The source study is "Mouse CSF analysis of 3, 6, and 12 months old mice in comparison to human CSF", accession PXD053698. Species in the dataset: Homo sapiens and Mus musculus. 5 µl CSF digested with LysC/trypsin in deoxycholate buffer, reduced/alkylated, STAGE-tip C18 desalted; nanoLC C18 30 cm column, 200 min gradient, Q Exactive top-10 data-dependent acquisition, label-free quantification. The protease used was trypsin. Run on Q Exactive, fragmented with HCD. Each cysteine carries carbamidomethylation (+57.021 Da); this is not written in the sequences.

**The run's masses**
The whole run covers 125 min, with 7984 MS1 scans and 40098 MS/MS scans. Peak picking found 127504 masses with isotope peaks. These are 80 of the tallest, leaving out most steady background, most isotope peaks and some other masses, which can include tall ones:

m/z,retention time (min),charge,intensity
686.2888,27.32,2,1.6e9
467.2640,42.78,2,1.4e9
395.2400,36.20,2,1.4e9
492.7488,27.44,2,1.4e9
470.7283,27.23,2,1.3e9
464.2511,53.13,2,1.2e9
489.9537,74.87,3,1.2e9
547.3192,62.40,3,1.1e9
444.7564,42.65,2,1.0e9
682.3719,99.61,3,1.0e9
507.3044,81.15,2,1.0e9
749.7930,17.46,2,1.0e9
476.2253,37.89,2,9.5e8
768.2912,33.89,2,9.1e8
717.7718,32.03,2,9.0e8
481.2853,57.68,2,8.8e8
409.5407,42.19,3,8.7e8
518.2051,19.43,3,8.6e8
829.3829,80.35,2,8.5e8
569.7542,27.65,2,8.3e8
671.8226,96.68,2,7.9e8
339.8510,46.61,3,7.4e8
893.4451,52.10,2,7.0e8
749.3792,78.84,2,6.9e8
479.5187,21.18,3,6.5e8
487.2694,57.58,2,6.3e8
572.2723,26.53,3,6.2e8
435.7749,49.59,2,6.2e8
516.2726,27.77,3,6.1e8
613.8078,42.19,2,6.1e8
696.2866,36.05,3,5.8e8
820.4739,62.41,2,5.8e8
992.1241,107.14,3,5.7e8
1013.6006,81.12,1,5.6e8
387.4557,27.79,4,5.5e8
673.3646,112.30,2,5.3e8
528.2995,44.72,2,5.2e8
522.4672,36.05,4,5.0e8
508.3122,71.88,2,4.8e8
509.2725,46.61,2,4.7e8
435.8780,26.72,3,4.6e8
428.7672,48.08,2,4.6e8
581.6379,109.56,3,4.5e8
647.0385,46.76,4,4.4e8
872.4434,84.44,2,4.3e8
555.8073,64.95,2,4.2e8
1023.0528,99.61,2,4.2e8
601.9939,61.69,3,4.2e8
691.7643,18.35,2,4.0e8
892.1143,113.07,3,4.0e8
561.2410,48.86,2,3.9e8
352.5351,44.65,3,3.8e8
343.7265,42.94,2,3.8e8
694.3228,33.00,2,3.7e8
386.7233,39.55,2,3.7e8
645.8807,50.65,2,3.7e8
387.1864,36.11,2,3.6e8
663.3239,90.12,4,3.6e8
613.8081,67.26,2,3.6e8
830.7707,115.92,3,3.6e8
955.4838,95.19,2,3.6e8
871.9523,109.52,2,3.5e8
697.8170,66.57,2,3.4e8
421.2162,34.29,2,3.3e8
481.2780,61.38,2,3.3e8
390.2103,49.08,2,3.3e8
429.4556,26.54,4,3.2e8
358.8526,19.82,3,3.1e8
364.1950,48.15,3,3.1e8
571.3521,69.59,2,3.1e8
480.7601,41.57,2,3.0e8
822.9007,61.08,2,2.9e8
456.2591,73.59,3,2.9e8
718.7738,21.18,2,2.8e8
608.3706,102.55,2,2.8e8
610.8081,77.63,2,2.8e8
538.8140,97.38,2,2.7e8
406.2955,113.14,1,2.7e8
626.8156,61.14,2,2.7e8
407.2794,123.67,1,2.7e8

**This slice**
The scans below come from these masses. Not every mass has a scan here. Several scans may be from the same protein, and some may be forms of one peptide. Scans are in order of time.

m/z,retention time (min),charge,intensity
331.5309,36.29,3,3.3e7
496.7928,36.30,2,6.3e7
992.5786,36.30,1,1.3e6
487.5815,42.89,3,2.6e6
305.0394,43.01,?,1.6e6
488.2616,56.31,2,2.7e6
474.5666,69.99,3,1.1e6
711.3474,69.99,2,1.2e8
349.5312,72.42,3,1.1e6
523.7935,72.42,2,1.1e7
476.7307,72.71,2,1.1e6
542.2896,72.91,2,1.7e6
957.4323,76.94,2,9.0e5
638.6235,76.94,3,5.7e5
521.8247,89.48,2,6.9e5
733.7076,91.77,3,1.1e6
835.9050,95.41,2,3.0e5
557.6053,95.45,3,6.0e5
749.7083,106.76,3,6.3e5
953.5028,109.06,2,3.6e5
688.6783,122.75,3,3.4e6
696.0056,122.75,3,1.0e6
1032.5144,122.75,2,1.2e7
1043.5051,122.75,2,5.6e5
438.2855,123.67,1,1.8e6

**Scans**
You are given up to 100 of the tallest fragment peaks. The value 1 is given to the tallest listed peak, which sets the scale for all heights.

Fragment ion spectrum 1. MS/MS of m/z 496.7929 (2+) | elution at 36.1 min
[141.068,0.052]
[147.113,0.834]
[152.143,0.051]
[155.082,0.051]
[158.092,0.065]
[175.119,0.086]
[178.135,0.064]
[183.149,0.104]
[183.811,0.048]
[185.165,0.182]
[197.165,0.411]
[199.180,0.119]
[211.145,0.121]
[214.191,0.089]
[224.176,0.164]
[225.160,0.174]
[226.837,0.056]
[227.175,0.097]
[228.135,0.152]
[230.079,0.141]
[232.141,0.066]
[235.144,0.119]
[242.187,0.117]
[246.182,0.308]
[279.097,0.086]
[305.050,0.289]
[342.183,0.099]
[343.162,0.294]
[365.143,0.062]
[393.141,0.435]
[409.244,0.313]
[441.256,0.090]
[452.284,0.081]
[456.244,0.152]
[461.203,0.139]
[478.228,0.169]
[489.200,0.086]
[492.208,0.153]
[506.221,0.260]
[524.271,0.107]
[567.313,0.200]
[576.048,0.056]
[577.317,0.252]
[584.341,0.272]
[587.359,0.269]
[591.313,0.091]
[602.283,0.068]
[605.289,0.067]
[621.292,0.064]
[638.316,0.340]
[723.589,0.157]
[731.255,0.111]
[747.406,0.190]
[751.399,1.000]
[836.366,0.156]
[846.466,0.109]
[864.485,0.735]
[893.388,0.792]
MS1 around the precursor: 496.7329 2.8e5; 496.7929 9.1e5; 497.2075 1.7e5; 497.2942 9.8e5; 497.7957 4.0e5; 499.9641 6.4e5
Ion assignments:
mz,ion
147.113,y1
246.182,y2
409.244,y3
524.271,y4
638.316,y5
751.399,y6
864.485,y7
242.187,b2
584.341,b5
747.406,b6
846.466,b7
621.292,y5-NH3
224.176,b2-H2O
225.160,b2-NH3
452.284,b4-NH3
567.313,b5-NH3
214.191,a2
199.180,int(LI-CO)
227.175,int(LI)
228.135,int(IN)
230.079,int(ND)
279.097,int(DY)
343.162,int(IND)
393.141,int(NDY)
456.244,int(LIND)
492.208,int(NDYV)
Candidate: KLINDYVK
ID confidence: confident, 99%
Could also be: none
From: Alpha-1-antichymotrypsin (SERPINA3, P01011)

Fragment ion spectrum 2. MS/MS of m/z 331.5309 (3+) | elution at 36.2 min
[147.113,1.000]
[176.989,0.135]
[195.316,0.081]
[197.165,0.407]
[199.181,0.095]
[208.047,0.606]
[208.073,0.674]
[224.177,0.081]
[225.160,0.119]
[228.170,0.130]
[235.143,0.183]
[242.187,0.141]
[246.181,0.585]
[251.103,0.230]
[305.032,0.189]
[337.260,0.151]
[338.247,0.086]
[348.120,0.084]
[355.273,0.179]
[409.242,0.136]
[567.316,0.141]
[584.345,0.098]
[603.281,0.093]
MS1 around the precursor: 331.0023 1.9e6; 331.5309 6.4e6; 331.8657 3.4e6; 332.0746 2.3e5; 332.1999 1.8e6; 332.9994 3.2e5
The same neutral mass as scan 1, in a different charge state and at about the same time. Shared peaks include scan 1's b2, b5, y1, y2 and y3.
Ion assignments:
mz,ion
147.113,y1
246.181,y2
409.242,y3
242.187,b2
355.273,b3
584.345,b5
228.170,y2-H2O
224.177,b2-H2O
225.160,b2-NH3
337.260,b3-H2O
338.247,b3-NH3
567.316,b5-NH3
Candidate: KLINDYVK
ID confidence: confident, 99%
Could also be: none
From: Alpha-1-antichymotrypsin (SERPINA3, P01011)

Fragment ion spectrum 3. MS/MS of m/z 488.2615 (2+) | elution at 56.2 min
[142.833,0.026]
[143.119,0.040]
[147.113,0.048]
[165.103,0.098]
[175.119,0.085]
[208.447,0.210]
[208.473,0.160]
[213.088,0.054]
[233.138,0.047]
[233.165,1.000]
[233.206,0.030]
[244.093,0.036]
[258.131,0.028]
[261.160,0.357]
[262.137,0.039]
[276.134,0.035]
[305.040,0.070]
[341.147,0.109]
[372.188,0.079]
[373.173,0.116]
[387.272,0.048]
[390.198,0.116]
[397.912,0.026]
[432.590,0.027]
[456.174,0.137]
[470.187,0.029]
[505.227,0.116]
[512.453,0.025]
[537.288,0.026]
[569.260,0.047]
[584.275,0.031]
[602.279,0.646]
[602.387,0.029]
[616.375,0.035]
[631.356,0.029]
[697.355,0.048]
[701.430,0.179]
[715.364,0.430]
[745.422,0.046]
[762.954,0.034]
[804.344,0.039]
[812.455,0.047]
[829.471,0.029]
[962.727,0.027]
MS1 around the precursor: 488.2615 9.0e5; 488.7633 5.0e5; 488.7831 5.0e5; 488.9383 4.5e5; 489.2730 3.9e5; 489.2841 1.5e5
Ion assignments:
mz,ion
147.113,y1
262.137,y2
390.198,y3
505.227,y4
602.279,y5
715.364,y6
261.160,b2
372.188,y3-H2O
373.173,y3-NH3
697.355,b6-NH3
233.165,a2
213.088,int(PD)
244.093,int(DQ)
341.147,int(PDQ)
456.174,int(PDQD)
Candidate: FILPDQDK
ID confidence: confident, 99%
Could also be: none
From: Alpha-1-antichymotrypsin (SERPINA3, P01011)

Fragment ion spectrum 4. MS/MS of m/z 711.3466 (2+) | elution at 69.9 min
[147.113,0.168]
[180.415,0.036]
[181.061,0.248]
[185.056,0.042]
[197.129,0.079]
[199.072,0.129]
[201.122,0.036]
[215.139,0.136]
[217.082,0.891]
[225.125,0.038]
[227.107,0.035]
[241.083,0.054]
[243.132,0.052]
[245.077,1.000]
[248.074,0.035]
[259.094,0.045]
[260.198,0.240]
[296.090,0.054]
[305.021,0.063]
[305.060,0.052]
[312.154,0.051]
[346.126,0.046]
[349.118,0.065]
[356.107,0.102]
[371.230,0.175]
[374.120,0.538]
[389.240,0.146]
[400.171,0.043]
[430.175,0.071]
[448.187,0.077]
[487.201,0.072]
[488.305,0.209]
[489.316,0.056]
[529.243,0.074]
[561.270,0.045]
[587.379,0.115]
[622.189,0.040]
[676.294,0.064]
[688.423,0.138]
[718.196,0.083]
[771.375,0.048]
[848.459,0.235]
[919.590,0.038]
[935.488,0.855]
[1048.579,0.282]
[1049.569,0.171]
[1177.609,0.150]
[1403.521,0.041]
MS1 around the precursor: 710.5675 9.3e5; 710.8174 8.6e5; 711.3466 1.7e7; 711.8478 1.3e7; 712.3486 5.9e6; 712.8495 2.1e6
Ion assignments:
mz,ion
147.113,y1
260.198,y2
389.240,y3
488.305,y4
587.379,y5
688.423,y6
848.459,y7
935.488,y8
1048.579,y9
1177.609,y10
245.077,b2
374.120,b3
487.201,b4
371.230,y3-H2O
356.107,b3-H2O
217.082,a2
346.126,a3
201.122,int(LS)
215.139,int(EL-CO)
225.125,int(EL-H2O)
241.083,int(EE-H2O)
243.132,int(EL)
259.094,int(EE)
349.118,int(SCT)
448.187,int(SCTV)
Candidate: DEELSCTVVELK
ID confidence: confident, 99%
Could also be: none
From: Alpha-1-antichymotrypsin (SERPINA3, P01011) (or a close relative)

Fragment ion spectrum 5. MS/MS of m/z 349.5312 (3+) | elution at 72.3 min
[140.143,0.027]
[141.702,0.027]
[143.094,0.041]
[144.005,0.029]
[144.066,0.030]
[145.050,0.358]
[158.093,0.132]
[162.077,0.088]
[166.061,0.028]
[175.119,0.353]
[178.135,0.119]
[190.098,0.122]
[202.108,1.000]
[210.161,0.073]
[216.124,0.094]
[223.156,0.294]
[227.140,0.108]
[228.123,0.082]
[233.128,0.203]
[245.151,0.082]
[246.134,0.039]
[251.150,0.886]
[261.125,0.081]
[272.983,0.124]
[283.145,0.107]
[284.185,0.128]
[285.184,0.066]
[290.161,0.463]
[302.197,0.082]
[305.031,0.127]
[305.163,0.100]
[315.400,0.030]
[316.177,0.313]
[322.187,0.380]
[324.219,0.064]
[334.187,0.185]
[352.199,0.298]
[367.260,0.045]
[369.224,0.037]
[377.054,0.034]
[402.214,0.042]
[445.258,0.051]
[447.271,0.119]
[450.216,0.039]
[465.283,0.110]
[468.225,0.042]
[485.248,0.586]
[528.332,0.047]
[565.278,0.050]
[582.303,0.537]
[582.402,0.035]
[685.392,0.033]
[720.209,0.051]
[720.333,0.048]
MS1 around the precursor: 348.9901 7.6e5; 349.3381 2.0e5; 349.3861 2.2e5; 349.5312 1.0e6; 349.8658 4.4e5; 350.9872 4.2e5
Ion assignments:
mz,ion
175.119,y1
322.187,y2
485.248,y3
582.303,y4
251.150,b2
352.199,b3
465.283,b4
158.093,y1-NH3
305.163,y2-NH3
468.225,y3-NH3
565.278,y4-NH3
283.145,y4-NH3²⁺
334.187,b3-H2O
447.271,b4-H2O
223.156,a2
233.128,int(PY-CO)
261.125,int(PY)
Candidate: HLTIPYFR
ID confidence: confident, 99%
Could also be: none
From: Alpha-1-antichymotrypsin (SERPINA3, P01011)

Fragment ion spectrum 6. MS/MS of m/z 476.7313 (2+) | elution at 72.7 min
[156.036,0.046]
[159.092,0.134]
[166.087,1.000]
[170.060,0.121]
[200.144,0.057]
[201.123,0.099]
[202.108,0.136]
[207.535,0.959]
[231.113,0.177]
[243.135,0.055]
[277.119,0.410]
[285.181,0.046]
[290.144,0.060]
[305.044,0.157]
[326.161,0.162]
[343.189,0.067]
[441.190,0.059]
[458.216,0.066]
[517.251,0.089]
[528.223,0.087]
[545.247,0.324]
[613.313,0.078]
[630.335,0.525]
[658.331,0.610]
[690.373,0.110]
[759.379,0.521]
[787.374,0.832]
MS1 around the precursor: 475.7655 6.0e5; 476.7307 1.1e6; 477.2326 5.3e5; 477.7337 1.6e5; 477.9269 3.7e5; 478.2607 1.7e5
Ion assignments:
mz,ion
166.087,y1
343.189,b2
458.216,b3
545.247,b4
658.331,b5
787.374,b6
277.119,y2-H2O
326.161,b2-NH3
441.190,b3-NH3
528.223,b4-NH3
517.251,a4
630.335,a5
759.379,a6
201.123,int(SL)
243.135,int(LE)
159.092,imm. W
Candidate: WRDSLEF
ID confidence: confident, 99%
Could also be: none
From: Alpha-1-antichymotrypsin (SERPINA3, P01011)

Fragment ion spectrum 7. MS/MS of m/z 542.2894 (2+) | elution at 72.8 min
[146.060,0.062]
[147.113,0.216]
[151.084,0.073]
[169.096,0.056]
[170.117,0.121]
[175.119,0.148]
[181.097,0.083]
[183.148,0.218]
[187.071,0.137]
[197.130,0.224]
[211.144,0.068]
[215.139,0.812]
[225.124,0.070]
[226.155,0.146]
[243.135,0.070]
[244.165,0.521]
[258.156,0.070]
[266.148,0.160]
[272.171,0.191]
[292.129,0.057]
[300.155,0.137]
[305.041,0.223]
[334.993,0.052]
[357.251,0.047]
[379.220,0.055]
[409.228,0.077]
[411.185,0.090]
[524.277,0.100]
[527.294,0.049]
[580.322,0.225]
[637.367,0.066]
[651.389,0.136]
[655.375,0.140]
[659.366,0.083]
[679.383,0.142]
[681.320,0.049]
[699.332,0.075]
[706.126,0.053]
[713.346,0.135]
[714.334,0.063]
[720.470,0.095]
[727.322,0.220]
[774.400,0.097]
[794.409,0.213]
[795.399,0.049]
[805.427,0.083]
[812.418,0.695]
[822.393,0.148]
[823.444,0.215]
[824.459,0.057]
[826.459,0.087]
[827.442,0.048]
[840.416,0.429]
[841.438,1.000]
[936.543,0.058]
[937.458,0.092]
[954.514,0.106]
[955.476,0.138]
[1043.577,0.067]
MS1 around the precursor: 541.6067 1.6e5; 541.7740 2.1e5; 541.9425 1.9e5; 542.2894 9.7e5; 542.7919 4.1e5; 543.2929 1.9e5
Ion assignments:
mz,ion
147.113,y1
244.165,y2
357.251,y3
841.438,y7
954.514,y8
243.135,b2
300.155,b3
727.322,b6
840.416,b7
937.458,b8
226.155,y2-H2O
823.444,y7-H2O
225.124,b2-H2O
822.393,b7-H2O
215.139,a2
699.332,a6
812.418,a7
183.148,int(LP-CO)
211.144,int(LP)
Candidate: EIGELYLPK plus a sodium ion in place of a proton (+21.982 Da), site not determined
ID confidence: probable, 90%
Could also be: none
From: Alpha-1-antichymotrypsin (SERPINA3, P01011)

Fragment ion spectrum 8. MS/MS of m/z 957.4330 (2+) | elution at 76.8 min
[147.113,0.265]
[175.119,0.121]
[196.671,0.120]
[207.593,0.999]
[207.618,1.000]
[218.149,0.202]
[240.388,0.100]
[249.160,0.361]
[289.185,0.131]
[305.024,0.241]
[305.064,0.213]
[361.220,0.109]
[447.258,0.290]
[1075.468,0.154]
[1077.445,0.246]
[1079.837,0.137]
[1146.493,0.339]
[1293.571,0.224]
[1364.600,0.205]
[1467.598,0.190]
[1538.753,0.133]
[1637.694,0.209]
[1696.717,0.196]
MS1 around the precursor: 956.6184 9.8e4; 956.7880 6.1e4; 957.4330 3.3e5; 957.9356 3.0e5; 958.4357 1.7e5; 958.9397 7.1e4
Ion assignments:
mz,ion
147.113,y1
218.149,y2
289.185,y3
447.258,y5
1075.468,y10
1146.493,y11
1293.571,y12
1364.600,y13
1637.694,y16
1077.445,b10
1467.598,b13
1696.717,b16
249.160,a2
Candidate: LYGSEAFATDFQDSAAAK plus a sodium ion in place of a proton (+21.982 Da), site not determined
ID confidence: probable, 90%
Could also be: none
From: Alpha-1-antichymotrypsin (SERPINA3, P01011)

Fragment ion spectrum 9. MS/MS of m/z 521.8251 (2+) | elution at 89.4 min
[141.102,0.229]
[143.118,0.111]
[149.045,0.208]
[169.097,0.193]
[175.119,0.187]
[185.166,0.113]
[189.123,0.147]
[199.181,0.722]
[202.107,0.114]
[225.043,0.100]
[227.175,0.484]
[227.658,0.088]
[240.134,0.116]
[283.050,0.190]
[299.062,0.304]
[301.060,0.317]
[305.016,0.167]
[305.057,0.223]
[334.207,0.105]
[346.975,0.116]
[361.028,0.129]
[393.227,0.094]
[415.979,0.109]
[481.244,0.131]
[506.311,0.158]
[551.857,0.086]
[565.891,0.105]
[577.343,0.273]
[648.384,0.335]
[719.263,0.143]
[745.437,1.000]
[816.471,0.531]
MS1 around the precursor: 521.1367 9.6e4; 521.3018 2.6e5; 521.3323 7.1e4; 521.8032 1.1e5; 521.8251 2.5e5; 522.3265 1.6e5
Ion assignments:
mz,ion
175.119,y1
393.227,y3
506.311,y4
577.343,y5
648.384,y6
745.437,y7
816.471,y8
227.175,b2
199.181,a2
141.102,int(AP-CO)
169.097,int(AP)
240.134,int(APA)
Candidate: LLAPAALAFR
ID confidence: confident, 99%
Could also be: none
From: Adhesion G protein-coupled receptor B2 (ADGRB2, O60241)

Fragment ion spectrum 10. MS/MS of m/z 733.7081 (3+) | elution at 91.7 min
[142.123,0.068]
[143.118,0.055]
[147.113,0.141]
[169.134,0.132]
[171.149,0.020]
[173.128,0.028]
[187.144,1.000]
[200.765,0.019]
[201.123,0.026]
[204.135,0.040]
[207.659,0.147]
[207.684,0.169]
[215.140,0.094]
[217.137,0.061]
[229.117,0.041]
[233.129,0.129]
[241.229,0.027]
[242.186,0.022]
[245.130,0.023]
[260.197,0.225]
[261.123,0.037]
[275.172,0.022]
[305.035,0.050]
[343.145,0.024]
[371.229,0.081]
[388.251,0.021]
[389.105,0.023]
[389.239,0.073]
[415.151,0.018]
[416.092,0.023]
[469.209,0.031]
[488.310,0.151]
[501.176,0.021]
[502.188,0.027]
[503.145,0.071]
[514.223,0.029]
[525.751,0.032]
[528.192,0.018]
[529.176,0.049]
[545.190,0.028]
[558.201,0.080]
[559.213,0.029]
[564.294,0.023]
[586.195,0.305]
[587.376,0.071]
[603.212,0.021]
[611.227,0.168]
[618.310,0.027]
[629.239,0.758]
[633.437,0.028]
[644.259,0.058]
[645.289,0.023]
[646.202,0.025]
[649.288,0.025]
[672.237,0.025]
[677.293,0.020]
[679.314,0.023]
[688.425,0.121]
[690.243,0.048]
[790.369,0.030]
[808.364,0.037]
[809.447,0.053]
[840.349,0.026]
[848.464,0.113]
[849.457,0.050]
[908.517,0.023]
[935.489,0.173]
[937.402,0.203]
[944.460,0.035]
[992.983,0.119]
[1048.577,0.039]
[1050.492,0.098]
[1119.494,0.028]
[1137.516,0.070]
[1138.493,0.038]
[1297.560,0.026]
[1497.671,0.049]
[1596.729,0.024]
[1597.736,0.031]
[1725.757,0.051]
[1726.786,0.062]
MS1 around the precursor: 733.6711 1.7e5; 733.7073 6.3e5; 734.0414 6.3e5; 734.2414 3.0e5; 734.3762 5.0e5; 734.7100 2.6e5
Relative to scan 4, this peptide measures about 777.42 Da heavier. Recurring here: that scan's y2, y3, y4, y5, y6, y7, y8 and y9.
Ion assignments:
mz,ion
147.113,y1
260.197,y2
389.239,y3
488.310,y4
587.376,y5
688.425,y6
848.464,y7
935.489,y8
1048.577,y9
944.460,y15²⁺
992.983,y16²⁺
215.140,b2
242.186,y2-H2O
371.229,y3-H2O
187.144,a2
564.294,int(PYFR)
808.364,int(PYFRDE)
Candidate: TIPYFRDEELSCTVVELK
ID confidence: confident, 99%
Could also be: none
From: Alpha-1-antichymotrypsin (SERPINA3, P01011)

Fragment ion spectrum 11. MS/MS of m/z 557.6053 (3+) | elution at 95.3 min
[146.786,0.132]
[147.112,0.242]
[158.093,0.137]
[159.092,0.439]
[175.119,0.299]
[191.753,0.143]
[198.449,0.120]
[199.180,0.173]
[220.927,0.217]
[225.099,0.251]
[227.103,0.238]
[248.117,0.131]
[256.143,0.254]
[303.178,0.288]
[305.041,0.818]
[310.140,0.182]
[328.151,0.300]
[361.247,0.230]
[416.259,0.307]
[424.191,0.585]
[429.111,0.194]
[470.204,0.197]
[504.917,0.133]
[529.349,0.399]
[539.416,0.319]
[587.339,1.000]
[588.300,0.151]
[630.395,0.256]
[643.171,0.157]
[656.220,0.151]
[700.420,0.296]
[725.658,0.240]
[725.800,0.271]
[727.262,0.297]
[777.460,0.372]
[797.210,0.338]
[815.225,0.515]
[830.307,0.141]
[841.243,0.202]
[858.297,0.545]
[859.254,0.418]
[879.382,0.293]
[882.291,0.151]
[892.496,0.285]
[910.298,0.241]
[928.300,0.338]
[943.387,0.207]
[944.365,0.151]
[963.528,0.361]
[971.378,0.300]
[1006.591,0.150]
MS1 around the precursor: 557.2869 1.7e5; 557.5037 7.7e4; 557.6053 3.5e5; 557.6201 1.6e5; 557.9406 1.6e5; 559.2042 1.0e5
Ion assignments:
mz,ion
147.112,y1
361.247,y3
587.339,y5
700.420,y6
656.220,b5
727.262,b6
858.297,b7
971.378,b8
830.307,a7
943.387,a8
310.140,int(PET-H2O)
328.151,int(PET)
Candidate: M[Oxidation]EEVEAMLLPETLK, carrying a sodium ion in place of a proton (+21.982 Da) at an undetermined site
ID confidence: probable, 85%
Could also be: none
From: Alpha-1-antichymotrypsin (SERPINA3, P01011)

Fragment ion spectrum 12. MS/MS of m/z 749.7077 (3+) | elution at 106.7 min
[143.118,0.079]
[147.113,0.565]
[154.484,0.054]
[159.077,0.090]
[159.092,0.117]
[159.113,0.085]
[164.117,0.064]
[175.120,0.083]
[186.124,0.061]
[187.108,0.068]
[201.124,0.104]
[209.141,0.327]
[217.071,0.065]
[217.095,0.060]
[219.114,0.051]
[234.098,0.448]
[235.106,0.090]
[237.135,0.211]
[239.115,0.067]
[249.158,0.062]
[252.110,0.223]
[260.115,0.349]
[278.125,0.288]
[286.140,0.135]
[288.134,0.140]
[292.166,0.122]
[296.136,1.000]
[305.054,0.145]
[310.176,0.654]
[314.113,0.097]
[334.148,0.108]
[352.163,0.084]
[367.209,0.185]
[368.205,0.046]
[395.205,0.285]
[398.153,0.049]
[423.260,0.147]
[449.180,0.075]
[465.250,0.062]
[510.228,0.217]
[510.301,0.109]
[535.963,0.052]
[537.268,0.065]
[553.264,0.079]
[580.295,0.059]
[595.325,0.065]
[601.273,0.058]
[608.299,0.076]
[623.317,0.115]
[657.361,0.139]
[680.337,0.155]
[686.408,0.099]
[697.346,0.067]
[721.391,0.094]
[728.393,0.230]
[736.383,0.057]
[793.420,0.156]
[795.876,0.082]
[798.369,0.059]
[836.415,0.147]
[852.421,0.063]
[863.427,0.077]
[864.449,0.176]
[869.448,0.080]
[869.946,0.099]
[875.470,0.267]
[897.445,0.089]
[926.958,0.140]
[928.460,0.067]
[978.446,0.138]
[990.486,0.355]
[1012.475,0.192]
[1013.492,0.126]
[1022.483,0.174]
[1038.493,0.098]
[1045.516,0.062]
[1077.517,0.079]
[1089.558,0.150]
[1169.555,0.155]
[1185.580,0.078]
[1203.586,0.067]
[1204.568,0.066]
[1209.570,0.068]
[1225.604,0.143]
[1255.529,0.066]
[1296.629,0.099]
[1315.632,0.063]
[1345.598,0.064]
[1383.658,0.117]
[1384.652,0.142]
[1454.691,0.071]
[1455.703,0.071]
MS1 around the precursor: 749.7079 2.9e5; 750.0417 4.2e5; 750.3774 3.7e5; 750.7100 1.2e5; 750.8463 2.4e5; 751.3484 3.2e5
Ion assignments:
mz,ion
147.113,y1
310.176,y2
423.260,y3
657.361,y5
728.393,y6
875.470,y7
1012.475,y8
1225.604,y10
1296.629,y11
1383.658,y12
1454.691,y13
869.448,y16²⁺
926.958,y17²⁺
159.077,b2
296.136,b3
395.205,b4
510.228,b5
623.317,b6
680.337,b7
793.420,b8
864.449,b9
795.876,b16²⁺
292.166,y2-H2O
278.125,b3-H2O
367.209,a4
595.325,a6
201.124,int(SL)
209.141,int(HV-CO)
219.114,int(FA)
235.106,int(FS)
237.135,int(HV)
239.115,int(TH)
286.140,int(DLG)
352.163,int(HVD)
869.946,y16²⁺ 13C
1384.652,y12 13C
1455.703,y13 13C
Candidate: GTHVDLGLASANVDFAFSLYK plus a sodium ion in place of a proton (+21.982 Da), site not determined
ID confidence: probable, 90%
Could also be: none
From: Alpha-1-antichymotrypsin (SERPINA3, P01011)

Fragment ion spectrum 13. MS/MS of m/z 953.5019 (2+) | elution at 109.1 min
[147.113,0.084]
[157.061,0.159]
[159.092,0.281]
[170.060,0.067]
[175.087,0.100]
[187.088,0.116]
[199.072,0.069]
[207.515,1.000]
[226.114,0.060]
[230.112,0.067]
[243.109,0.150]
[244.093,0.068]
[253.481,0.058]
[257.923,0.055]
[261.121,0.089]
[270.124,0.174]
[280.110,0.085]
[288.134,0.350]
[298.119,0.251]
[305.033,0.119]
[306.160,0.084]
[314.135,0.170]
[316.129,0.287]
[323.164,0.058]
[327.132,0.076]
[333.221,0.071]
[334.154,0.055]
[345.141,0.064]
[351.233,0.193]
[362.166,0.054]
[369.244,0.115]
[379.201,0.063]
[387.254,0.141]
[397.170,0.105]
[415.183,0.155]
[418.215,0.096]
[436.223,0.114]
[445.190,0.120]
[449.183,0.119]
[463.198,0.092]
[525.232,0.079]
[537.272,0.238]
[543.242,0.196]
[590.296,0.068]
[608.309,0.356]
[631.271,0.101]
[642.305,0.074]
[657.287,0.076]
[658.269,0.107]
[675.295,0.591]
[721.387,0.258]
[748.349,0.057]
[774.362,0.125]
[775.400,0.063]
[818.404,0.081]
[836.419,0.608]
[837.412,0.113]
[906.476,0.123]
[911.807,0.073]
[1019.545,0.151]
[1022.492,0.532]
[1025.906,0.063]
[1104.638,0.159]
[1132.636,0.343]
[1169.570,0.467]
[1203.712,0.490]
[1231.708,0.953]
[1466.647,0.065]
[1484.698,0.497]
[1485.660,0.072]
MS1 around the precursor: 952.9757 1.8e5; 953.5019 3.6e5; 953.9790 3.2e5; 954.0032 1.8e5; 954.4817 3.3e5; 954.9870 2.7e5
Ion assignments:
mz,ion
261.121,y2
362.166,y3
675.295,y6
774.362,y7
418.215,b3
906.476,b7
1019.545,b8
1132.636,b9
1231.708,b10
243.109,y2-H2O
244.093,y2-NH3
345.141,y3-NH3
657.287,y6-H2O
658.269,y6-NH3
1104.638,a9
1203.712,a10
314.135,int(PTD)
415.183,int(PTDT)
543.242,int(PTDTQ)
Candidate: FNRPFLMIIVPTDTQN
ID confidence: probable, 90%
Could also be: none
From: Alpha-1-antichymotrypsin (SERPINA3, P01011)

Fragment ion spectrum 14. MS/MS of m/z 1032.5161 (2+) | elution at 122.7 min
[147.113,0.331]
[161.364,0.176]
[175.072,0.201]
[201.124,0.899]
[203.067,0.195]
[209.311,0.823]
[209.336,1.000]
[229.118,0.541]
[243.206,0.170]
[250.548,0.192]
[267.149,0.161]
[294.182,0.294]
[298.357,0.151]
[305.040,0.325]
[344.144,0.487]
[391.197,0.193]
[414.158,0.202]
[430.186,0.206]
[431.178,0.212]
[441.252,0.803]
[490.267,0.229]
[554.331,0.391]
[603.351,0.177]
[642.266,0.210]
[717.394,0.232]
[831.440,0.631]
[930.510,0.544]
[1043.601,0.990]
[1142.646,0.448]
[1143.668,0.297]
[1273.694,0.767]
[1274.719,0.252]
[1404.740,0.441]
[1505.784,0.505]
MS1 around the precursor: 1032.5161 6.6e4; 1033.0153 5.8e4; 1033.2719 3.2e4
Ion assignments:
mz,ion
147.113,y1
294.182,y2
441.252,y3
554.331,y4
717.394,y5
831.440,y6
930.510,y7
1043.601,y8
1142.646,y9
1273.694,y10
1404.740,y11
1505.784,y12
229.118,b2
344.144,b3
431.178,b4
642.266,b6-H2O
201.124,a2
175.072,int(DS-CO)
203.067,int(DS)
391.197,int(NYI)
490.267,int(LVNY)
Candidate: DLDSQTMMVLVNYIFFK
ID confidence: confident, 99%
Could also be: none
From: Alpha-1-antichymotrypsin (SERPINA3, P01011)

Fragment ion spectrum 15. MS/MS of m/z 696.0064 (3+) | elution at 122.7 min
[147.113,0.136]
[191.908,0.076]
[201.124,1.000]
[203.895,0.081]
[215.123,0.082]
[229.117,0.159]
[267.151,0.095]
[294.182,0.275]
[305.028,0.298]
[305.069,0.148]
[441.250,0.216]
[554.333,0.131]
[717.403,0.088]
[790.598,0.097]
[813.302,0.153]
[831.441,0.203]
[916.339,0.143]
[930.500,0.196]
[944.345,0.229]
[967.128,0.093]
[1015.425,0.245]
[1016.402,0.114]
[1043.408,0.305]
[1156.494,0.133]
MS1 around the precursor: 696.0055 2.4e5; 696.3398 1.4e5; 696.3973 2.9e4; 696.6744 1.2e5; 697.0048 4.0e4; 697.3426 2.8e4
Against scan 14, this peptide measures about 21.98 Da heavier. Shared peaks include that scan's b2, y1, y2, y3, y4, y5, y6 and y7.
Ion assignments:
mz,ion
147.113,y1
294.182,y2
441.250,y3
554.333,y4
717.403,y5
831.441,y6
930.500,y7
229.117,b2
813.302,b7
944.345,b8
1043.408,b9
1156.494,b10
201.124,a2
1015.425,a9
Candidate: DLDSQTMMVLVNYIFFK, carrying a sodium ion in place of a proton (+21.982 Da) at an undetermined site
ID confidence: probable, 90%
Could also be: none
From: Alpha-1-antichymotrypsin (SERPINA3, P01011)

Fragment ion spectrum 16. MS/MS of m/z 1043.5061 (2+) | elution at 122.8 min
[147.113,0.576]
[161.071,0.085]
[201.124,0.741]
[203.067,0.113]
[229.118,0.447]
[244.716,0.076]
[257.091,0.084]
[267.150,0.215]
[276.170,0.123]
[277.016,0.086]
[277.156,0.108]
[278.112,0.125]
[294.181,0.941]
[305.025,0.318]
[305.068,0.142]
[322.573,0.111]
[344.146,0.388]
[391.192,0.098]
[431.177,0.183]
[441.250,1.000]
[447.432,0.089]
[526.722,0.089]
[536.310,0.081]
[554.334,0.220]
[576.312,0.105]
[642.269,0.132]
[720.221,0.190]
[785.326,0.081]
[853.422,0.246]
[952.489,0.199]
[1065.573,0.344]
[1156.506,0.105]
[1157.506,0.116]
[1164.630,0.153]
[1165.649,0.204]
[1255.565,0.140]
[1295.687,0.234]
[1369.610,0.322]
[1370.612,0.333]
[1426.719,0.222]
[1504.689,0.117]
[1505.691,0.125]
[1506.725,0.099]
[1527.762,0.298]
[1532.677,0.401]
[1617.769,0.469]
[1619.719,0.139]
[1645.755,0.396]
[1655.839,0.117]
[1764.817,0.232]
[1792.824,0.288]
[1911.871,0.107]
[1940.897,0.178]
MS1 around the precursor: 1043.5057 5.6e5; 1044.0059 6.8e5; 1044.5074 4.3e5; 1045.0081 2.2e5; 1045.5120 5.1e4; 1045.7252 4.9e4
The same neutral mass and time as scan 15, whose b2, b10, y2, y3 and y4 recur. So it is probably the same peptide, although on its own this scan gives no match.
Ion assignments: nothing assigned
Candidate: unidentified

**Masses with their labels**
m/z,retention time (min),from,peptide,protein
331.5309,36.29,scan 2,KLINDYVK,SERPINA3
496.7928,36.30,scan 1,KLINDYVK,SERPINA3
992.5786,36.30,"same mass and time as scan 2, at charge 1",KLINDYVK,SERPINA3
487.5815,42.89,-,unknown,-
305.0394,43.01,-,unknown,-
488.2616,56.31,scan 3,FILPDQDK,SERPINA3
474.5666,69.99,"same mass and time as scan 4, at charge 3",DEELSCTVVELK,SERPINA3 (or a close relative)
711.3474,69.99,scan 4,DEELSCTVVELK,SERPINA3 (or a close relative)
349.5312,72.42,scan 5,HLTIPYFR,SERPINA3
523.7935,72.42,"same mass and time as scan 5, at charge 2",HLTIPYFR,SERPINA3
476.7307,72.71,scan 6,WRDSLEF,SERPINA3
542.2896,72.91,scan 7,EIGELYLPK with a sodium ion in place of a proton (+21.982 Da); the site is not settled,SERPINA3
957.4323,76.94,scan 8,"LYGSEAFATDFQDSAAAK plus a sodium ion in place of a proton (+21.982 Da), site not determined",SERPINA3
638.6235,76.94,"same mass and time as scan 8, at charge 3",LYGSEAFATDFQDSAAAK + a sodium ion in place of a proton (+21.982 Da) (site open),SERPINA3
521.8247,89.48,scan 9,LLAPAALAFR,ADGRB2
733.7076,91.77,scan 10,TIPYFRDEELSCTVVELK,SERPINA3
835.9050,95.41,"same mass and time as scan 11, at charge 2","M[Oxidation]EEVEAMLLPETLK and a sodium ion in place of a proton (+21.982 Da), position not fixed by the fragments",SERPINA3
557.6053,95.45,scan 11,M[Oxidation]EEVEAMLLPETLK + a sodium ion in place of a proton (+21.982 Da) (site open),SERPINA3
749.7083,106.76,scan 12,"GTHVDLGLASANVDFAFSLYK and a sodium ion in place of a proton (+21.982 Da), position not fixed by the fragments",SERPINA3
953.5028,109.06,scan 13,FNRPFLMIIVPTDTQN,SERPINA3
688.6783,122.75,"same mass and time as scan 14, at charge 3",DLDSQTMMVLVNYIFFK,SERPINA3
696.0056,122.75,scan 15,"DLDSQTMMVLVNYIFFK plus a sodium ion in place of a proton (+21.982 Da), site not determined",SERPINA3
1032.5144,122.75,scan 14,DLDSQTMMVLVNYIFFK,SERPINA3
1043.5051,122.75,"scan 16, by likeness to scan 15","DLDSQTMMVLVNYIFFK and a sodium ion in place of a proton (+21.982 Da), position not fixed by the fragments",SERPINA3
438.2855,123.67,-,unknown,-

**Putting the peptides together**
- Scans 1, 2, 3, 4, 5, 6, 7, 8, 10, 11, 12, 13, 14 and 15: 12 peptides of Alpha-1-antichymotrypsin (SERPINA3, P01011). These scans cover residues 42-62, 160-185, 198-214, 248-267, 276-297, 299-305, 307-315 and 395-410 of its 423 residues. 1 of the peptides could also come from a close relative.